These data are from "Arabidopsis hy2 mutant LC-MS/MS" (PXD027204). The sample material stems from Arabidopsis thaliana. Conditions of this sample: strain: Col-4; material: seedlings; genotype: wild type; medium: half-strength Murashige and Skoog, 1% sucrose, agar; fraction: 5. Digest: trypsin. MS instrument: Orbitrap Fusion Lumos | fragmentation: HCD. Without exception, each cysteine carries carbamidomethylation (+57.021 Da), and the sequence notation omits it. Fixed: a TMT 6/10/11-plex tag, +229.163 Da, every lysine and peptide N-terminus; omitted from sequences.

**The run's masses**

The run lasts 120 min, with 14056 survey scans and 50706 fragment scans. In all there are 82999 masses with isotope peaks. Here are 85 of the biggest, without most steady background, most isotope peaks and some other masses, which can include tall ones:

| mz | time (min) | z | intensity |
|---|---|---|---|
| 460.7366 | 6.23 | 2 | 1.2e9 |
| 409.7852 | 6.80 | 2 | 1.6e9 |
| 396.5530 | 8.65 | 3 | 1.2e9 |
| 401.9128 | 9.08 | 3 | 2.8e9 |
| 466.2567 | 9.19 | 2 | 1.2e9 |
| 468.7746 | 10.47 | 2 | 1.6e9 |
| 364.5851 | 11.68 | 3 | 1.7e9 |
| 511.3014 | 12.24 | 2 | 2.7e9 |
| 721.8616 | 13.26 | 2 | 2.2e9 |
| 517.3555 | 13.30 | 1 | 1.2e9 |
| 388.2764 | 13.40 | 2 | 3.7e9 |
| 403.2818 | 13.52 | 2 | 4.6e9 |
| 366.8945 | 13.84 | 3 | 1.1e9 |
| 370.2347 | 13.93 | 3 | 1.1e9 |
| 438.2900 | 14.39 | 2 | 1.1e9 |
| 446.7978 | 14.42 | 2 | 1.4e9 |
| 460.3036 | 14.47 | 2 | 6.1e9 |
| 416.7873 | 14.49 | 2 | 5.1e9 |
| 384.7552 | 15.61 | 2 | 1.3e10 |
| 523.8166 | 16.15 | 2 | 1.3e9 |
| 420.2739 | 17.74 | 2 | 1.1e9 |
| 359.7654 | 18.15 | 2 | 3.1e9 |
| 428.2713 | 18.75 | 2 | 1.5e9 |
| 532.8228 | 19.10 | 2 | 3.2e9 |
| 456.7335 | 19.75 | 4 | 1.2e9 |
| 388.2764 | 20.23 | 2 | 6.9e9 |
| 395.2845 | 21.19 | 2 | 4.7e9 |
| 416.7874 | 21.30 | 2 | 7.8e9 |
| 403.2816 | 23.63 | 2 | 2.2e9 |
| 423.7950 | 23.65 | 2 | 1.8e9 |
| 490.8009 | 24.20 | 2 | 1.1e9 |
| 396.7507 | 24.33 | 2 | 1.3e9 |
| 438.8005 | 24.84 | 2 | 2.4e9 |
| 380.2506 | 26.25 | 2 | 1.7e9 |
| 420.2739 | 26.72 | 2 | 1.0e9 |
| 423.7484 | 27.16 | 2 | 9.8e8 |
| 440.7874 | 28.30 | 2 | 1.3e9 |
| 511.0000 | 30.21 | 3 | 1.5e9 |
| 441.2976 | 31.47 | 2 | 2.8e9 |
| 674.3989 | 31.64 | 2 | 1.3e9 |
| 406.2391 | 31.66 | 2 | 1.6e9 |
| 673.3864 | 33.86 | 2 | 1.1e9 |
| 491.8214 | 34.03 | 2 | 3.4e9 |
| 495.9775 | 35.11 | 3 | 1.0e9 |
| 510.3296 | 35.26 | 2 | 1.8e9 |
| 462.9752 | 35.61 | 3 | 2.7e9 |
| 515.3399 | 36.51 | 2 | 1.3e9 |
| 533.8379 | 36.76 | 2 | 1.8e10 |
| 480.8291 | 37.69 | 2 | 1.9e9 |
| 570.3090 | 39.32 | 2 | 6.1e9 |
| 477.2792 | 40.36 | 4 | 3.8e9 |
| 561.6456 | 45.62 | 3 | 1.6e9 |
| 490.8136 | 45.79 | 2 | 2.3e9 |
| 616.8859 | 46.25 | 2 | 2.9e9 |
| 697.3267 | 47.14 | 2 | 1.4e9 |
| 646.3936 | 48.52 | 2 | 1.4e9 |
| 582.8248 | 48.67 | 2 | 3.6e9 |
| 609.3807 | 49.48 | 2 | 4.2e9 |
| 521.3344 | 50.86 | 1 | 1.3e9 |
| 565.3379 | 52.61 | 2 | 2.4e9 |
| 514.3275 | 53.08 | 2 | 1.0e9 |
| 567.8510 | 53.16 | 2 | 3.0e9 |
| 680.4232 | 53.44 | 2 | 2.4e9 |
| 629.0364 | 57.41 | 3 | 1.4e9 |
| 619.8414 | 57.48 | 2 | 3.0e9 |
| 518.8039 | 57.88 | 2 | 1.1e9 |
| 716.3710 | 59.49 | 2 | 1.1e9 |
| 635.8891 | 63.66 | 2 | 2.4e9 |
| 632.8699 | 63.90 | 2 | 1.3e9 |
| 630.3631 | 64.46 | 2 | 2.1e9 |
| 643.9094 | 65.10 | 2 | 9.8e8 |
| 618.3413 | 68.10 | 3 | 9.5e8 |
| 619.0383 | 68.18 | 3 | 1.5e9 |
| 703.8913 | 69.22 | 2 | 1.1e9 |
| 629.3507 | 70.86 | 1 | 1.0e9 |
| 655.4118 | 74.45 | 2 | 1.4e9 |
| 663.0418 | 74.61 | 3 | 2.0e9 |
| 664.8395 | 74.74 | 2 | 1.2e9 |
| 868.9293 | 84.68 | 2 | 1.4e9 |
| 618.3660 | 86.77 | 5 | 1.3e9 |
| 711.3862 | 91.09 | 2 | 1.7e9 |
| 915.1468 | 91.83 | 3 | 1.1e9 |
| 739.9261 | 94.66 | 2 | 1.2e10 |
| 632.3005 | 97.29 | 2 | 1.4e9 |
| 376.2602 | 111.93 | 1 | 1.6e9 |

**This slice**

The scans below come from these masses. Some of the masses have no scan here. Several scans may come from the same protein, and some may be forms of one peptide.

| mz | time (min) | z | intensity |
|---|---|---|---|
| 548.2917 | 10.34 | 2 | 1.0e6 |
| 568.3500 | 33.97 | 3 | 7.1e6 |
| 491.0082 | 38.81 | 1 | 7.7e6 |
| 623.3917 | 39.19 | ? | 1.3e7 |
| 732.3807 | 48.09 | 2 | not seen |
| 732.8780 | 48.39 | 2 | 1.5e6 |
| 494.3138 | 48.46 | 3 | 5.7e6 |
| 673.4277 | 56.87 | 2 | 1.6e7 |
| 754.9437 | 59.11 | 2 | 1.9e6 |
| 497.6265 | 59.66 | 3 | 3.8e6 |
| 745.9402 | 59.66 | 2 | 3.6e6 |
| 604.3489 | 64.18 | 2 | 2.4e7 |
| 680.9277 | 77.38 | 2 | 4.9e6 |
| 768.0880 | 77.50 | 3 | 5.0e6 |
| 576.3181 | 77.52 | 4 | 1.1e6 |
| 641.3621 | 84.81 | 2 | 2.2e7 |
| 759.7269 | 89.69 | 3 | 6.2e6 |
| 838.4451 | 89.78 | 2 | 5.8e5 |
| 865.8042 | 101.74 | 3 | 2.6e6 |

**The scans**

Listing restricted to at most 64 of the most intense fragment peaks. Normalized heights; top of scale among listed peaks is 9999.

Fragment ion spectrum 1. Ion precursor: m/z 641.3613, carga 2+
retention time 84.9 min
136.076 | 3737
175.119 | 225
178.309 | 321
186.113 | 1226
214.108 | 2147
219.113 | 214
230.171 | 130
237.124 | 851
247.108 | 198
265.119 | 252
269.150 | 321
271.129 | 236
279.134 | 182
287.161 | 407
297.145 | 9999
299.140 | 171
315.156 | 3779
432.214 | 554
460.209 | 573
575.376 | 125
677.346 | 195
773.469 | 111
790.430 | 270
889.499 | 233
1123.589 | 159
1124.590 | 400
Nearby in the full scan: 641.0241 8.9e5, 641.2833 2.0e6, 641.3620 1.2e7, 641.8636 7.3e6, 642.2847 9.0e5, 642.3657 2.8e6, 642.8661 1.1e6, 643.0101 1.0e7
Top hit: GFENLVFAR
Est. probability: 0.90
From: Protein disulfide isomerase-like 1-6 (PDIL1-6, Q66GQ3) (or a close relative)
Peak annotations: 175.119: y1; 230.171: intact tag; 677.346: b4; 790.430: b5; 889.499: b6

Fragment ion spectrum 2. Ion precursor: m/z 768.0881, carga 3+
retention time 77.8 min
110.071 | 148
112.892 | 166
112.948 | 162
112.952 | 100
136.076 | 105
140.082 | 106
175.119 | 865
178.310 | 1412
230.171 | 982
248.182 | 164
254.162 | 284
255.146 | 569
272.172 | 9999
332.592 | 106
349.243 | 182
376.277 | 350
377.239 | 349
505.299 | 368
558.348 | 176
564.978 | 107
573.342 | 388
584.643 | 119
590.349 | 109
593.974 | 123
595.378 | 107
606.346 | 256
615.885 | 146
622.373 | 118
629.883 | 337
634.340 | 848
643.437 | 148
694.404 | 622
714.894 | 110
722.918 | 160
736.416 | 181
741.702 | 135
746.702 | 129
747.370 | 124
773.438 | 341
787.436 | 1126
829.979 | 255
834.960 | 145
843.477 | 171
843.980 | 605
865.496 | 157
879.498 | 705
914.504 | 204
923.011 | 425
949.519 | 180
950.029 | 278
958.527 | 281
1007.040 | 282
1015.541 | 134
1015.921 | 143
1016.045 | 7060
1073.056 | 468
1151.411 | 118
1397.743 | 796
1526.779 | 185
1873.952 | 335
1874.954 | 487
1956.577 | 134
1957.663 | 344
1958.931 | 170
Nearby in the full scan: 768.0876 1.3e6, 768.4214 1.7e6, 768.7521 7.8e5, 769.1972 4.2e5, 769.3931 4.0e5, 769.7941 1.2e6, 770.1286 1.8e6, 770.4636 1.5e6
Top hit: FQEPGKIEGEIASADPR
Est. probability: 0.99
From: hypothetical protein (AT9943_LOCUS10199, A0A7G2EIM8)
Peak annotations: 175.119: y1; 230.171: intact tag; 254.162: y2-H2O; 255.146: y2-NH3; 272.172: y2; 349.243: a1; 377.239: b1; 505.299: b2; 573.342: b6²⁺; 606.346: a3; 629.883: b7²⁺; 634.340: b3; 694.404: b8²⁺; 722.918: b9²⁺; 787.436: b10²⁺; 834.960: y14²⁺; 843.980: b11²⁺; 879.498: b12²⁺; 914.504: b13-NH3²⁺; 923.011: b13²⁺; 949.519: b14-H2O²⁺; 958.527: b14²⁺; 1007.040: b15-H2O²⁺; 1016.045: b15²⁺

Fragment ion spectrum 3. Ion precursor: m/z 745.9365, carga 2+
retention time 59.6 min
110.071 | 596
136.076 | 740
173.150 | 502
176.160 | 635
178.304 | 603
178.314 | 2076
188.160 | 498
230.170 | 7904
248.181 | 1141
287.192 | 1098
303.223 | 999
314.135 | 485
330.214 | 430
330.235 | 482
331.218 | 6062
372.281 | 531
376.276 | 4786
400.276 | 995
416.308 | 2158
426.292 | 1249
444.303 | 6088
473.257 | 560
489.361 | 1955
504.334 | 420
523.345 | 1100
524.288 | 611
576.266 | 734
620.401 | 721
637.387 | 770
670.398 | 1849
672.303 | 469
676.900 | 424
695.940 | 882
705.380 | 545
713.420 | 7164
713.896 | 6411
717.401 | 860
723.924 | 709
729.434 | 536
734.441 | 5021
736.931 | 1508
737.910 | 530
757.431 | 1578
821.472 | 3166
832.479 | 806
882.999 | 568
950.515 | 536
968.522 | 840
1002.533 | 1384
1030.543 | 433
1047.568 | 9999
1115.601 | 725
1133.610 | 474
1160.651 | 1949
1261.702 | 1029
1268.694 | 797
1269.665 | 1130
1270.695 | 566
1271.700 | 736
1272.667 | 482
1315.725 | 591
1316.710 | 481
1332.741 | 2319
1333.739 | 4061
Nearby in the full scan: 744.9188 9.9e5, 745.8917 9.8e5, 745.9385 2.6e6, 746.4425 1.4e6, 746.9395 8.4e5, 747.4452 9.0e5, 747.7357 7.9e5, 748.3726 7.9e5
Top hit: TLPESPNFK
Est. probability: 0.99
From: DUF7705 domain-containing protein (At2g47010, A0A654F3W9)
Peak annotations: 230.170: intact tag; 303.223: a1; 314.135: internal-PES; 331.218: b1; 376.276: y1; 416.308: a2; 426.292: b2-H2O; 444.303: b2; 523.345: y2; 524.288: y7²⁺; 637.387: y3; 670.398: b4; 672.303: internal-PESPNF; 729.434: a5; 734.441: y4; 736.931: p-H2O²⁺; 757.431: b5; 821.472: y5; 950.515: y6; 968.522: b7; 1030.543: y7-NH3; 1047.568: y7; 1115.601: b8; 1160.651: y8

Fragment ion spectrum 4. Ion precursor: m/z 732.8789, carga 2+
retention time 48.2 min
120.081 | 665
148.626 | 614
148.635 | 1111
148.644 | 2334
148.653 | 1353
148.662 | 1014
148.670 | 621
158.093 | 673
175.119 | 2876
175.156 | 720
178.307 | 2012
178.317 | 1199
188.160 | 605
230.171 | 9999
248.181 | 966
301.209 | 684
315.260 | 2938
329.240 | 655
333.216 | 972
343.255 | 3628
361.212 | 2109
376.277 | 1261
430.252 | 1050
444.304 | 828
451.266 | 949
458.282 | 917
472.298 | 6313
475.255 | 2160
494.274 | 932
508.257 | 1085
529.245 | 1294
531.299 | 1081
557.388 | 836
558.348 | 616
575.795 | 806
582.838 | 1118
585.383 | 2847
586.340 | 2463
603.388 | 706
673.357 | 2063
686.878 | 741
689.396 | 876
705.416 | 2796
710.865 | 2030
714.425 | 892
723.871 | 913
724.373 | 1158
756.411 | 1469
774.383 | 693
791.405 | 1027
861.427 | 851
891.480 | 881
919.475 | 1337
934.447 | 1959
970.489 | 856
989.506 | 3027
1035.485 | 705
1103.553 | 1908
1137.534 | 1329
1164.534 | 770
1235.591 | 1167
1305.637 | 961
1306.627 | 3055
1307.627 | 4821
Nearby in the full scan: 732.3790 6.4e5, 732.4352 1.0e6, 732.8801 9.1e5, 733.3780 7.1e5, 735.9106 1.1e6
Top hit: MNPTPAETFAR selected as M+1
Est. probability: 0.98
From: hypothetical protein (AT9943_LOCUS18768, A0A7G2F6F4)
Peak annotations: 120.081: imm F; 158.093: y1-NH3; 175.119: y1; 230.171: intact tag; 333.216: a1; 361.212: b1; 475.255: b2; 494.274: y4; 673.357: b4; 723.871: p-NH3²⁺; 724.373: p-NH3²⁺+i; 774.383: y7-NH3; 791.405: y7; 970.489: b7; 989.506: y9; 1103.553: y10

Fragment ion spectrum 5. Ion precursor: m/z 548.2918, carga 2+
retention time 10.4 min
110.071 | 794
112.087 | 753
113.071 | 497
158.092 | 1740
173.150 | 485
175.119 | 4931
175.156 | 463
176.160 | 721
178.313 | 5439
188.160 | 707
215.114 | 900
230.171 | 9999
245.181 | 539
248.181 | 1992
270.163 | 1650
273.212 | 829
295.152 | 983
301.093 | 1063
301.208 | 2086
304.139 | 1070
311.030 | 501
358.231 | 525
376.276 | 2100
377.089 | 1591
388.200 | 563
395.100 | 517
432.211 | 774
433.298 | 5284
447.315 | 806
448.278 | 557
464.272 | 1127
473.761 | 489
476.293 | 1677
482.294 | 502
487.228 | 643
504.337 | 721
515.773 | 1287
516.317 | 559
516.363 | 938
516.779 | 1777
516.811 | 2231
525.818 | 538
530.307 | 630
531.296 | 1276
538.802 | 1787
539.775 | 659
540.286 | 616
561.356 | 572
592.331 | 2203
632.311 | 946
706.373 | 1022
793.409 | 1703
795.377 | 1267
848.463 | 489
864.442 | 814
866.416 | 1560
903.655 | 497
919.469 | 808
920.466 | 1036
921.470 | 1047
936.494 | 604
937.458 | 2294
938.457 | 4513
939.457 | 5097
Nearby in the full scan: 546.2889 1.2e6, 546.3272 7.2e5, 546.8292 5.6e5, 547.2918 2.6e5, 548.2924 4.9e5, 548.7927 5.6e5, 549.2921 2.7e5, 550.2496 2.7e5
Top hit: AYQNSAGR
Est. probability: 0.99
From: hypothetical protein (AT9943_LOCUS15790, A0A7G2EYR3)
Peak annotations: 112.087: imm R-NH3; 158.092: y1-NH3; 175.119: y1; 215.114: y2-NH3; 230.171: intact tag; 273.212: a1; 301.208: b1; 464.272: b2; 487.228: y5-NH3; 539.775: p-NH3²⁺; 592.331: b3; 632.311: y6; 706.373: b4; 793.409: b5; 795.377: y7; 864.442: b6; 921.470: b7

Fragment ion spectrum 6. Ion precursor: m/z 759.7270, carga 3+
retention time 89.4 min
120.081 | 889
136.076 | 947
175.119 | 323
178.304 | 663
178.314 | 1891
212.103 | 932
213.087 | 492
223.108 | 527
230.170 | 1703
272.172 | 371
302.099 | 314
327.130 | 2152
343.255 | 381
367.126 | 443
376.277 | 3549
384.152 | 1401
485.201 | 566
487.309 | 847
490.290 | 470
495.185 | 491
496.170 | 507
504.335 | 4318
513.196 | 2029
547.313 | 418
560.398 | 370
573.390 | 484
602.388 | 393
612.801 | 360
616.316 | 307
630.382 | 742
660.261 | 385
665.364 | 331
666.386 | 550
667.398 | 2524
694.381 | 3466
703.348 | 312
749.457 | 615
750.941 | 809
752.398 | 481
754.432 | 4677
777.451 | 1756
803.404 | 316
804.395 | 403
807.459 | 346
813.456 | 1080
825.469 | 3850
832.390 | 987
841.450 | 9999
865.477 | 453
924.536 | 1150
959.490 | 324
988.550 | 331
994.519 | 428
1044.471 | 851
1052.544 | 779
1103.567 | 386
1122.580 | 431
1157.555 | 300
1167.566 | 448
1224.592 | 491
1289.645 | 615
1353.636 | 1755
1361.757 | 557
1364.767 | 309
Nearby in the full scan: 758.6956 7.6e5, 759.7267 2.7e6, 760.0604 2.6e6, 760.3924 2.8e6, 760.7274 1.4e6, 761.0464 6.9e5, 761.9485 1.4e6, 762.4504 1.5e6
Top hit: LM[Oxidation]GFFPNDGEVASYQK
Est. probability: 0.99
From: hypothetical protein (AT9943_LOCUS15790, A0A7G2EYR3)
Peak annotations: 120.081: imm F; 136.076: imm Y; 212.103: internal-PN; 230.170: intact tag; 302.099: internal-DGE; 327.130: internal-PND; 343.255: b1; 376.277: y1; 384.152: internal-PNDG; 487.309: y2-NH3; 490.290: b2; 504.335: y2; 513.196: internal-PNDGE; 547.313: b3; 630.382: b4-CH4SO; 666.386: a4; 667.398: y3; 694.381: b4; 754.432: y4; 777.451: b5-CH4SO; 807.459: y5-H2O; 813.456: a5; 825.469: y5; 841.450: b5; 924.536: y6; 988.550: b7-CH4SO; 1052.544: b7; 1103.567: b8-CH4SO; 1167.566: b8; 1224.592: b9; 1289.645: b10-CH4SO; 1353.636: b10

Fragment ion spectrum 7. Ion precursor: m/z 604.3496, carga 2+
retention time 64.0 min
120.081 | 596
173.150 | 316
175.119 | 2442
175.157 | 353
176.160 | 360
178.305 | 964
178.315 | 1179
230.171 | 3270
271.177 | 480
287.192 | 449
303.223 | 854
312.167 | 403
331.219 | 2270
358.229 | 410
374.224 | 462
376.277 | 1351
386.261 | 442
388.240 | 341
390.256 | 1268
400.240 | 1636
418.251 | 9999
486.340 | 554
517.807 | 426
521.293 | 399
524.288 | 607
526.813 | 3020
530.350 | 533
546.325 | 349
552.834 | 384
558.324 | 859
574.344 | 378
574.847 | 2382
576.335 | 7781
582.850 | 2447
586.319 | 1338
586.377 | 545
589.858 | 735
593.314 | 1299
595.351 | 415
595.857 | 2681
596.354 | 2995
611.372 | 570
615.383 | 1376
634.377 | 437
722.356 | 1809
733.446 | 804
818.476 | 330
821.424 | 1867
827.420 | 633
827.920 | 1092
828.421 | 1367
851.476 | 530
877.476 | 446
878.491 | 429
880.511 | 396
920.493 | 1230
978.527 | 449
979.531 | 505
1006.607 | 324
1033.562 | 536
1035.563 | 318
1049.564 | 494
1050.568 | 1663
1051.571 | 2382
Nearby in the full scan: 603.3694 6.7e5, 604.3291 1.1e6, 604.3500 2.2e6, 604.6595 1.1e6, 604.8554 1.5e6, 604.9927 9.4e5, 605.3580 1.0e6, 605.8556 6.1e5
Top hit: TFDEVVLR
Est. probability: 0.99
From: Protein disulfide isomerase-like 1-6 (PDIL1-6, Q66GQ3)
Peak annotations: 120.081: imm F; 175.119: y1; 230.171: intact tag; 271.177: y2-NH3; 303.223: a1; 331.219: b1; 486.340: y4; 593.314: b3; 615.383: y5; 722.356: b4; 821.424: b5; 877.476: y7; 920.493: b6

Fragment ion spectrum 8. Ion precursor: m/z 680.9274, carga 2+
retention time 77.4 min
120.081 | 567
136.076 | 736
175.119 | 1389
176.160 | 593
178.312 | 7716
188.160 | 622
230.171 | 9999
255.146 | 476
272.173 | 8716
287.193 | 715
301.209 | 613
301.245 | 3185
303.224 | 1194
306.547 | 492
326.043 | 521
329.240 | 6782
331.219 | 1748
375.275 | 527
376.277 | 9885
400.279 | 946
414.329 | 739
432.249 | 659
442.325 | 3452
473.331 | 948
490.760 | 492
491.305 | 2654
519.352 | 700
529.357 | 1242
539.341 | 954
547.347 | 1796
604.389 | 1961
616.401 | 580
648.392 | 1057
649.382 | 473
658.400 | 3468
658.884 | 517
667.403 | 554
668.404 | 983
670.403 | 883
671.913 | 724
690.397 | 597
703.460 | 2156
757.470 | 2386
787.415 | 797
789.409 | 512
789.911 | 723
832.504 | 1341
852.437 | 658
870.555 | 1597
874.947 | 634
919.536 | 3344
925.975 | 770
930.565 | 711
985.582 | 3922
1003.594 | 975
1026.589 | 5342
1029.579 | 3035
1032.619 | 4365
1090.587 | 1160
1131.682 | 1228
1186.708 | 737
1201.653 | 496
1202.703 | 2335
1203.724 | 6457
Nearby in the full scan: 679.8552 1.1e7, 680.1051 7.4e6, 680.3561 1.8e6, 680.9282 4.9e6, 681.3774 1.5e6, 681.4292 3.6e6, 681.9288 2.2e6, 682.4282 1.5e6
Top hit: VLSEVIDK
Est. probability: 0.99
From: hypothetical protein (AT9943_LOCUS18768, A0A7G2F6F4)
Peak annotations: 230.171: intact tag; 301.245: a1; 329.240: b1; 376.277: y1; 414.329: a2; 442.325: b2; 491.305: y2; 529.357: b3; 604.389: y3; 658.400: b4; 703.460: y4; 757.470: b5; 832.504: y5; 870.555: b6; 919.536: y6; 985.582: b7; 1032.619: y7

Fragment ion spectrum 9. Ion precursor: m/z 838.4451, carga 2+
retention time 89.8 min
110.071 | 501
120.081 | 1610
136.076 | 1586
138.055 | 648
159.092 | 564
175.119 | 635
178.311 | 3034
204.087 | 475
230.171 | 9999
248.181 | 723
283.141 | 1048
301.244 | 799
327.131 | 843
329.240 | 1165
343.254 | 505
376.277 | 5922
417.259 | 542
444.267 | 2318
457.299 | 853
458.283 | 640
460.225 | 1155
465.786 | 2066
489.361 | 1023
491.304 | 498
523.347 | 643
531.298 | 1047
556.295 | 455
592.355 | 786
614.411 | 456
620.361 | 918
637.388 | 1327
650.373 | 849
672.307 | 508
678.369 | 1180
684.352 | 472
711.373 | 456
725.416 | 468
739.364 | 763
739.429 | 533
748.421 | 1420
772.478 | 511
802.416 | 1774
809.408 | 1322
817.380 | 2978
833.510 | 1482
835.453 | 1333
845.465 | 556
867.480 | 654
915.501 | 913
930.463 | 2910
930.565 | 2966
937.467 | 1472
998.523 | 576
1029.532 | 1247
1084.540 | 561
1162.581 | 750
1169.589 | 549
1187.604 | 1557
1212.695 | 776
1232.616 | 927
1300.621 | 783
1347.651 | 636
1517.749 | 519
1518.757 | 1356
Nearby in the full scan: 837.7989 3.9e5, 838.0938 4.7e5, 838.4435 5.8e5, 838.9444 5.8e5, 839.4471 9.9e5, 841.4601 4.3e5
Top hit: VDSFMQFTDK
Est. probability: 0.99
From: Trihelix transcription factor GT-1 (GT-1, Q9FX53) (or a close relative)
Peak annotations: 120.081: imm F; 230.171: intact tag; 301.244: a1; 329.240: b1; 376.277: y1; 444.267: b2; 491.304: y2; 531.298: b3; 592.355: y3; 650.373: a4; 678.369: b4; 809.408: b5; 867.480: y5; 937.467: b6; 998.523: y6; 1084.540: b7; 1232.616: y8; 1300.621: b9; 1347.651: y9

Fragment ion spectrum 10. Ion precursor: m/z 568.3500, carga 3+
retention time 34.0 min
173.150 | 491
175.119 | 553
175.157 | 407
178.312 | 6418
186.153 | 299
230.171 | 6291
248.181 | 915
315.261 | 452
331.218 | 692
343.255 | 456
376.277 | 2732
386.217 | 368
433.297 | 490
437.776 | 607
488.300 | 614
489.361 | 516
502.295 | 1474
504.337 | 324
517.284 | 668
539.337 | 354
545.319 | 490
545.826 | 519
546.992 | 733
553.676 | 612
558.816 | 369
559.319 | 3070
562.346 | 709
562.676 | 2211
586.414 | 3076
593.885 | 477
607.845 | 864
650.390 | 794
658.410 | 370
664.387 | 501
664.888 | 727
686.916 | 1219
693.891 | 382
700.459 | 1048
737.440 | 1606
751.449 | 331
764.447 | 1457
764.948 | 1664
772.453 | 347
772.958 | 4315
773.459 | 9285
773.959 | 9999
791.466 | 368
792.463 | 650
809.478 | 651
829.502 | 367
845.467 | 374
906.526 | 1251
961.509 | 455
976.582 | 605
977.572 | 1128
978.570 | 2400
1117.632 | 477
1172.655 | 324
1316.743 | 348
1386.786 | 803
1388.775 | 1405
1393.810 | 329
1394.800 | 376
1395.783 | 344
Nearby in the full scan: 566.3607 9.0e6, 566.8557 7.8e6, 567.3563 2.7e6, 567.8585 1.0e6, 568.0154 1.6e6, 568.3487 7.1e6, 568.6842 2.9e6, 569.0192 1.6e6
Top hit: TGEKENPLK
Est. probability: 0.99
From: Protein disulfide isomerase-like 1-6 (PDIL1-6, Q66GQ3)
Peak annotations: 230.171: intact tag; 331.218: b1; 376.277: y1; 437.776: b4²⁺; 489.361: y2; 502.295: b5²⁺; 517.284: b3; 559.319: b6²⁺; 562.346: p-H2O³⁺; 562.676: p-NH3³⁺; 586.414: y3; 593.885: y6²⁺; 607.845: b7²⁺; 658.410: y7²⁺; 664.387: b8²⁺; 664.888: b8²⁺+i; 686.916: y8²⁺; 700.459: y4; 829.502: y5; 1117.632: b6

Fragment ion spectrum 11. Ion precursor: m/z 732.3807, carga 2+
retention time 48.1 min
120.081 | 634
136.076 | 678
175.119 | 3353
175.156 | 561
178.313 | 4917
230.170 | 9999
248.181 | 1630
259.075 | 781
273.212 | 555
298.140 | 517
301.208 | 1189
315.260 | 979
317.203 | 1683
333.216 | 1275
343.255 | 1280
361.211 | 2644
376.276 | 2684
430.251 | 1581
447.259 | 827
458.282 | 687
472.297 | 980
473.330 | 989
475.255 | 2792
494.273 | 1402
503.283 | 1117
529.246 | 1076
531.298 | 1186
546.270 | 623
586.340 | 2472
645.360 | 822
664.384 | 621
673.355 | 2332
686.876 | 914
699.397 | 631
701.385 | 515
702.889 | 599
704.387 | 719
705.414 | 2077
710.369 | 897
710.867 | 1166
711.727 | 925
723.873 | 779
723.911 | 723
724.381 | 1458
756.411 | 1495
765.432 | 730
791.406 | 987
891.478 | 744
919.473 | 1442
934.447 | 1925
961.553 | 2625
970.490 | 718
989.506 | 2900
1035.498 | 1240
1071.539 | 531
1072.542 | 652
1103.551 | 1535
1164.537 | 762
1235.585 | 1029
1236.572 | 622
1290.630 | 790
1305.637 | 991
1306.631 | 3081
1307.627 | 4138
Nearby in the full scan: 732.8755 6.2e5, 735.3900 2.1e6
Top hit: MNPTPAETFAR
Est. probability: 0.99
From: hypothetical protein (AT9943_LOCUS18768, A0A7G2F6F4)
Peak annotations: 120.081: imm F; 175.119: y1; 230.170: intact tag; 298.140: internal-PAE; 333.216: a1; 361.211: b1; 447.259: a2; 475.255: b2; 494.273: y4; 645.360: a4; 673.355: b4; 723.873: p-NH3²⁺; 791.406: y7; 970.490: b7; 989.506: y9; 1071.539: b8; 1072.542: b8+i; 1103.551: y10

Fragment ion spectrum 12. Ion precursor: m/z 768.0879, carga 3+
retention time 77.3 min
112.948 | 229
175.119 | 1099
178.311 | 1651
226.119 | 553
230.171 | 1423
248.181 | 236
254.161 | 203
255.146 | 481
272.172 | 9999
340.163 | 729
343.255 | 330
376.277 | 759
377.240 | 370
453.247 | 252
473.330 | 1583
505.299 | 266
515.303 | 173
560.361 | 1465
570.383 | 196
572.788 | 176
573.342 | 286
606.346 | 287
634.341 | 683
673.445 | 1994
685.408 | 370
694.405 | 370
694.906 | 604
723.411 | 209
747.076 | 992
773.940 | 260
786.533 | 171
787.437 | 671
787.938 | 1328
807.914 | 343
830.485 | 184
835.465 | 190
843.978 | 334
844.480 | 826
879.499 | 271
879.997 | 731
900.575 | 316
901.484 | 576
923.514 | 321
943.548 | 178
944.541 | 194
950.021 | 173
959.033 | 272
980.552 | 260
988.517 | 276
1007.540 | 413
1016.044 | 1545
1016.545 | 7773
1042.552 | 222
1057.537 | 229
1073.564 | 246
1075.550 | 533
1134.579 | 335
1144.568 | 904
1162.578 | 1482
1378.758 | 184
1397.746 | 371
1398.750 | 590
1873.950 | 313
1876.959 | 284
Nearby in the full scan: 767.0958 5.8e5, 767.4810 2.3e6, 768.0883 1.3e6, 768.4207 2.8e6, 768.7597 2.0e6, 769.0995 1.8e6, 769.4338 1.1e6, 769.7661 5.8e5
The same precursor as scan 2. Recurring here: scan 2's b6²⁺, b8²⁺, b10²⁺, b11²⁺, b12²⁺, b15²⁺, y1 and y2.
Top hit: FQEPGKIEGEIASADPR
Est. probability: 0.99
From: hypothetical protein (AT9943_LOCUS10199, A0A7G2EIM8)
Peak annotations: 175.119: y1; 230.171: intact tag; 254.161: y2-H2O; 255.146: y2-NH3; 272.172: y2; 377.240: b1; 505.299: b2; 573.342: b6²⁺; 606.346: a3; 634.341: b3; 694.405: b8²⁺; 694.906: b8²⁺+i; 787.437: b10²⁺; 835.465: b11-NH3²⁺; 843.978: b11²⁺; 879.499: b12²⁺; 950.021: b14-NH3²⁺; 1007.540: b15-NH3²⁺; 1016.044: b15²⁺

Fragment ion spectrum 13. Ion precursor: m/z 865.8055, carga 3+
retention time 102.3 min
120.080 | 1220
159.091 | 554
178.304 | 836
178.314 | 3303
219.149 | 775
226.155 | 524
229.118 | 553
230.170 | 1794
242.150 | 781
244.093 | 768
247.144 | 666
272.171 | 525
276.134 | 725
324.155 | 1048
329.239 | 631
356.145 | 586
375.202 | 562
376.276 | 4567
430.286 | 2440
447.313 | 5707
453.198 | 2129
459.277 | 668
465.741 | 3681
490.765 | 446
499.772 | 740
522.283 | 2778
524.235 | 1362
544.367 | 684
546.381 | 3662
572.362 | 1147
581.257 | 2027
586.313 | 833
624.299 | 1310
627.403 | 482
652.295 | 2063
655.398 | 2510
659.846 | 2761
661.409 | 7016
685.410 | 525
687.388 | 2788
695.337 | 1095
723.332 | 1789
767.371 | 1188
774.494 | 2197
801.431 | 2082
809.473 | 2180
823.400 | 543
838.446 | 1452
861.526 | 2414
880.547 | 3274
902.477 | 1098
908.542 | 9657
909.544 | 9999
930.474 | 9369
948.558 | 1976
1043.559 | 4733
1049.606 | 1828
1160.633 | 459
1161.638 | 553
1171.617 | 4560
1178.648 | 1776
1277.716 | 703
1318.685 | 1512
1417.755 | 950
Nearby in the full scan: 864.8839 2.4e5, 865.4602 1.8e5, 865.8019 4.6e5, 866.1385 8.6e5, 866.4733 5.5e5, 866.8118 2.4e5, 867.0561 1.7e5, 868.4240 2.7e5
Top hit: AASLDNEIQFVETSSIDVAK
Est. probability: 0.99
From: Protein disulfide isomerase-like 1-6 (PDIL1-6, Q66GQ3)
Peak annotations: 120.080: imm F; 219.149: internal-FV-CO; 229.118: internal-LD; 230.170: intact tag; 242.150: internal-IQ; 244.093: internal-NE; 247.144: internal-FV; 276.134: internal-QF; 375.202: internal-QFV; 376.276: y1; 430.286: y2-NH3; 447.313: y2; 459.277: b3; 544.367: a4; 546.381: y3; 572.362: b4; 661.409: y4; 687.388: b5; 774.494: y5; 801.431: b6; 861.526: y6; 902.477: a7; 930.474: b7; 948.558: y7; 1043.559: b8; 1049.606: y8; 1160.633: y9-H2O; 1161.638: y9-H2O+i; 1171.617: b9; 1178.648: y9; 1277.716: y10; 1318.685: b10; 1417.755: b11

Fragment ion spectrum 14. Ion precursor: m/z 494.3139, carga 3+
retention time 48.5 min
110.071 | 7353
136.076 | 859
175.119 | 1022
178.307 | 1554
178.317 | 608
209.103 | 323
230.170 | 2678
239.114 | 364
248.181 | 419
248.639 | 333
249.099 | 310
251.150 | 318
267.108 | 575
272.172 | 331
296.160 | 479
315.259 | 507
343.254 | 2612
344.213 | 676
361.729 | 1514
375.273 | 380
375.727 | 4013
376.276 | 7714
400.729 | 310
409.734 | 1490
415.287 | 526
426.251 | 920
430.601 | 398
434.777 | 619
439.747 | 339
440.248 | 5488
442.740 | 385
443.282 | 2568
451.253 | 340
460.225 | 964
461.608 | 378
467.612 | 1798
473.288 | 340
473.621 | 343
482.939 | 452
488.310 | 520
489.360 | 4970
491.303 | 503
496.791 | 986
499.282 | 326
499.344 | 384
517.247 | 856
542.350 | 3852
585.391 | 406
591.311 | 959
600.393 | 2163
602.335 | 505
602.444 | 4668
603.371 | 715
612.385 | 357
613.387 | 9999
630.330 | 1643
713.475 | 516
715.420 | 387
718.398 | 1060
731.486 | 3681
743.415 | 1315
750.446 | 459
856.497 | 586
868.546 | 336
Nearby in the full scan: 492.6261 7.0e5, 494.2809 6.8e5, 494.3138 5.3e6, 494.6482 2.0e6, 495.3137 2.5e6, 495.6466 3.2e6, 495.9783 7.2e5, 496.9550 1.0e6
Top hit: NVVAHELIK
Est. probability: 0.99
From: Conserved oligomeric Golgi complex subunit 8 (COG8, Q84K25)
Peak annotations: 110.071: imm H; 209.103: internal-AH; 230.170: intact tag; 239.114: internal-HE-CO; 249.099: internal-HE-H2O; 267.108: internal-HE; 344.213: b1; 375.727: b5²⁺; 376.276: y1; 415.287: a2; 426.251: b2-NH3; 434.777: y5²⁺; 440.248: b6²⁺; 443.282: b2; 488.310: p-H2O³⁺; 489.360: y2; 496.791: b7²⁺; 542.350: b3; 585.391: a4; 602.444: y3; 613.387: b4; 713.475: y4-H2O; 731.486: y4; 750.446: b5; 868.546: y5

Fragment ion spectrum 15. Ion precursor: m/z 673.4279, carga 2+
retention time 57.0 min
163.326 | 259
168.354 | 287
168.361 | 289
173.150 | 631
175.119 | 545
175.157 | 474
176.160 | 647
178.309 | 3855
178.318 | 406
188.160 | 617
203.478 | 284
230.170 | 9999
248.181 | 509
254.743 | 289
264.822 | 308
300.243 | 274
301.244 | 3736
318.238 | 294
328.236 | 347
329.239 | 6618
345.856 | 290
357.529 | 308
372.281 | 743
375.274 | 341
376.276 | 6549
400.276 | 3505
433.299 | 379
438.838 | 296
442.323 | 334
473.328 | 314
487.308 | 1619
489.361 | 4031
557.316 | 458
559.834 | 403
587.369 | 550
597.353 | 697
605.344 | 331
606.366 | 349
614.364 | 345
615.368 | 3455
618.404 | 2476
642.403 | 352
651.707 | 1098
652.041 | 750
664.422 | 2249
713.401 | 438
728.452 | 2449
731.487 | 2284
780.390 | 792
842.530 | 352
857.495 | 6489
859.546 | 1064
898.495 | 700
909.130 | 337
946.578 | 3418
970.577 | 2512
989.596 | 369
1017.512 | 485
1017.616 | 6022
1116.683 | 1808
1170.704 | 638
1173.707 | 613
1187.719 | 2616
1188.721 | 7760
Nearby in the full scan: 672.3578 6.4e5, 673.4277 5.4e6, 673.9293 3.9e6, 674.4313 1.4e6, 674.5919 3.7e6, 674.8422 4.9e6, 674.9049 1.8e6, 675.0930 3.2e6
Top hit: VASQLEIK
Est. probability: 0.99
From: Protein disulfide isomerase-like 1-6 (PDIL1-6, Q66GQ3)
Peak annotations: 230.170: intact tag; 301.244: a1; 329.239: b1; 372.281: a2; 376.276: y1; 400.276: b2; 487.308: b3; 489.361: y2; 587.369: a4; 597.353: b4-H2O; 615.368: b4; 618.404: y3; 664.422: p-H2O²⁺; 728.452: b5; 731.487: y4; 857.495: b6; 859.546: y5; 946.578: y6; 970.577: b7; 1017.616: y7

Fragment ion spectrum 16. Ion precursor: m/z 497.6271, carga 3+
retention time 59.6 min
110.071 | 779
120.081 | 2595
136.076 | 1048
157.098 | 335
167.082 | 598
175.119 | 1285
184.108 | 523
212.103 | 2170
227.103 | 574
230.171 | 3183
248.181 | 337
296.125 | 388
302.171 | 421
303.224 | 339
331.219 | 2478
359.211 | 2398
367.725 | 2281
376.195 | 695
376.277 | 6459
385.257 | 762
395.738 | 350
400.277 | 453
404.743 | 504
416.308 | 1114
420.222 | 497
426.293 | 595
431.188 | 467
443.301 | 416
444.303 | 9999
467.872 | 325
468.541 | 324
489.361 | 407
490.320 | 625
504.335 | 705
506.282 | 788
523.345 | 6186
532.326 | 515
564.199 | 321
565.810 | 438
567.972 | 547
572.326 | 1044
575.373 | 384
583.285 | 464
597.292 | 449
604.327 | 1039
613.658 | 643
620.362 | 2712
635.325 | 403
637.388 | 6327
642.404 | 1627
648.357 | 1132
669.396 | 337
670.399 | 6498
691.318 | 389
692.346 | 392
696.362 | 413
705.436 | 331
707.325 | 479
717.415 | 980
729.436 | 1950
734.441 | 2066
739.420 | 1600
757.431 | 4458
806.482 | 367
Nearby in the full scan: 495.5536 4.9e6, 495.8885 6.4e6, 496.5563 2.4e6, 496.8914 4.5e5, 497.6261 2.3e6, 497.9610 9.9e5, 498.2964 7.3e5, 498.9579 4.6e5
Same neutral mass as scan 3, in a different charge state and at about the same time. The peaks in common include scan 3's b1, b2, b4, b5, y1, y2, y3 and y4.
Top hit: TLPESPNFK
Est. probability: 0.99
From: DUF7705 domain-containing protein (At2g47010, A0A654F3W9)
Peak annotations: 120.081: imm F; 184.108: internal-PN-CO; 212.103: internal-PN; 227.103: internal-PE; 230.171: intact tag; 303.224: a1; 331.219: b1; 359.211: y4-NH3²⁺; 367.725: y4²⁺; 376.277: y1; 416.308: a2; 426.293: b2-H2O; 444.303: b2; 523.345: y2; 620.362: y3-NH3; 637.388: y3; 642.404: a4; 670.399: b4; 717.415: y4-NH3; 729.436: a5; 734.441: y4; 739.420: b5-H2O; 757.431: b5

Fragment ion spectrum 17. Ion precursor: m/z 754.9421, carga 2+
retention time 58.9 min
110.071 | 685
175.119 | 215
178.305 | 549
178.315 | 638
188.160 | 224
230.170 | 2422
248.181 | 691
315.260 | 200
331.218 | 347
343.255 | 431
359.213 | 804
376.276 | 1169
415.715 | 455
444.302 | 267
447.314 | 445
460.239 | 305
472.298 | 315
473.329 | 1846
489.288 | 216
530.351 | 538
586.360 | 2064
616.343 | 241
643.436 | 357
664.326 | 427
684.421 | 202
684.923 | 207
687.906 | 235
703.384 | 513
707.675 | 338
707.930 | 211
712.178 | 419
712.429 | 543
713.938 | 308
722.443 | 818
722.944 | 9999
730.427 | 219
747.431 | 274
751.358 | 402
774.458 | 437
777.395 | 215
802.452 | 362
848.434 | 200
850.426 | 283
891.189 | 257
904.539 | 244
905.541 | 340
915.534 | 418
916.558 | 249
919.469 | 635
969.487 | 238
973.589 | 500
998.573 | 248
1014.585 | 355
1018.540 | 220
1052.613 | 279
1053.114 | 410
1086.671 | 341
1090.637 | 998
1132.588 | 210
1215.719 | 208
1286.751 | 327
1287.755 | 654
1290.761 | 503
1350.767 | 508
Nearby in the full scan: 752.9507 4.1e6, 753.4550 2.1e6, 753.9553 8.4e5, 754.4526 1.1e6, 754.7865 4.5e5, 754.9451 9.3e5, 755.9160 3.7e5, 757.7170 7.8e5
Top hit: EIGSSVLM[Oxidation]AK
Est. probability: 0.90
From: Protein disulfide isomerase-like 1-6 (PDIL1-6, Q66GQ3) (or a close relative)
Peak annotations: 230.170: intact tag; 331.218: a1; 359.213: b1; 376.276: y1; 444.302: a2; 447.314: y2; 472.298: b2; 530.351: y3-CH4SO; 643.436: y4-CH4SO; 703.384: b5; 722.944: p-CH4SO²⁺; 774.458: a6; 802.452: b6; 915.534: b7; 973.589: y8-CH4SO; 998.573: b8-CH4SO; 1086.671: y9-CH4SO

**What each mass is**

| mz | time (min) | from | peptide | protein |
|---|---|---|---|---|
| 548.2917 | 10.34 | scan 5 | AYQNSAGR | hypothetical protein (A0A7G2EYR3) |
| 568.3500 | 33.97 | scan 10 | TGEKENPLK | PDIL1-6 |
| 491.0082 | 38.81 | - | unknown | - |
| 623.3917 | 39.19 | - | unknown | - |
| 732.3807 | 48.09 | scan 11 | MNPTPAETFAR | hypothetical protein (A0A7G2F6F4) |
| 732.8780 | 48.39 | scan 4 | MNPTPAETFAR selected as M+1 | hypothetical protein (A0A7G2F6F4) |
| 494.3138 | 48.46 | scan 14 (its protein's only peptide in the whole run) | NVVAHELIK | COG8 (rests on one peptide) |
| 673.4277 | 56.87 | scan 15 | VASQLEIK | PDIL1-6 |
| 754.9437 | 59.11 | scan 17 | EIGSSVLM[Oxidation]AK | PDIL1-6 (or a close relative) |
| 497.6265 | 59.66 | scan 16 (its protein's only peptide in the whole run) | TLPESPNFK | DUF7705 domain-containing protein (A0A654F3W9) (rests on one peptide) |
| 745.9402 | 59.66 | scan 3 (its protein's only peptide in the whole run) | TLPESPNFK | DUF7705 domain-containing protein (A0A654F3W9) (rests on one peptide) |
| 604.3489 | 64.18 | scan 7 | TFDEVVLR | PDIL1-6 |
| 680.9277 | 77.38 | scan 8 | VLSEVIDK | hypothetical protein (A0A7G2F6F4) |
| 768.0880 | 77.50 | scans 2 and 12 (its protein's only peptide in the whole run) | FQEPGKIEGEIASADPR | hypothetical protein (A0A7G2EIM8) (rests on one peptide) |
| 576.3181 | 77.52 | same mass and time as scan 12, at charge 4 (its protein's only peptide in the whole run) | FQEPGKIEGEIASADPR | hypothetical protein (A0A7G2EIM8) (rests on one peptide) |
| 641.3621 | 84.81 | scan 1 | GFENLVFAR | PDIL1-6 (or a close relative) |
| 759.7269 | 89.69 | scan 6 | LM[Oxidation]GFFPNDGEVASYQK | hypothetical protein (A0A7G2EYR3) |
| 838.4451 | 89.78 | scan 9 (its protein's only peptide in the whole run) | VDSFMQFTDK | GT-1 (or a close relative) (rests on one peptide) |
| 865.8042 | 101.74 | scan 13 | AASLDNEIQFVETSSIDVAK | PDIL1-6 |

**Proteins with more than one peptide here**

- Scans 1, 7, 10, 13, 15 and 17: 6 peptides of Protein disulfide isomerase-like 1-6 (PDIL1-6, Q66GQ3). These scans cover residues 123-132, 141-148, 224-243, 425-432, 465-473 and 497-505 of its 534 residues. 2 of the peptides could also come from a close relative.
- Scans 4, 8 and 11: 2 peptides of hypothetical protein (AT9943_LOCUS18768, A0A7G2F6F4). These scans cover residues 114-121 and 267-277 of its 323 residues.
- Scans 5 and 6: 2 peptides of hypothetical protein (AT9943_LOCUS15790, A0A7G2EYR3). These scans cover residues 192-215 of its 221 residues.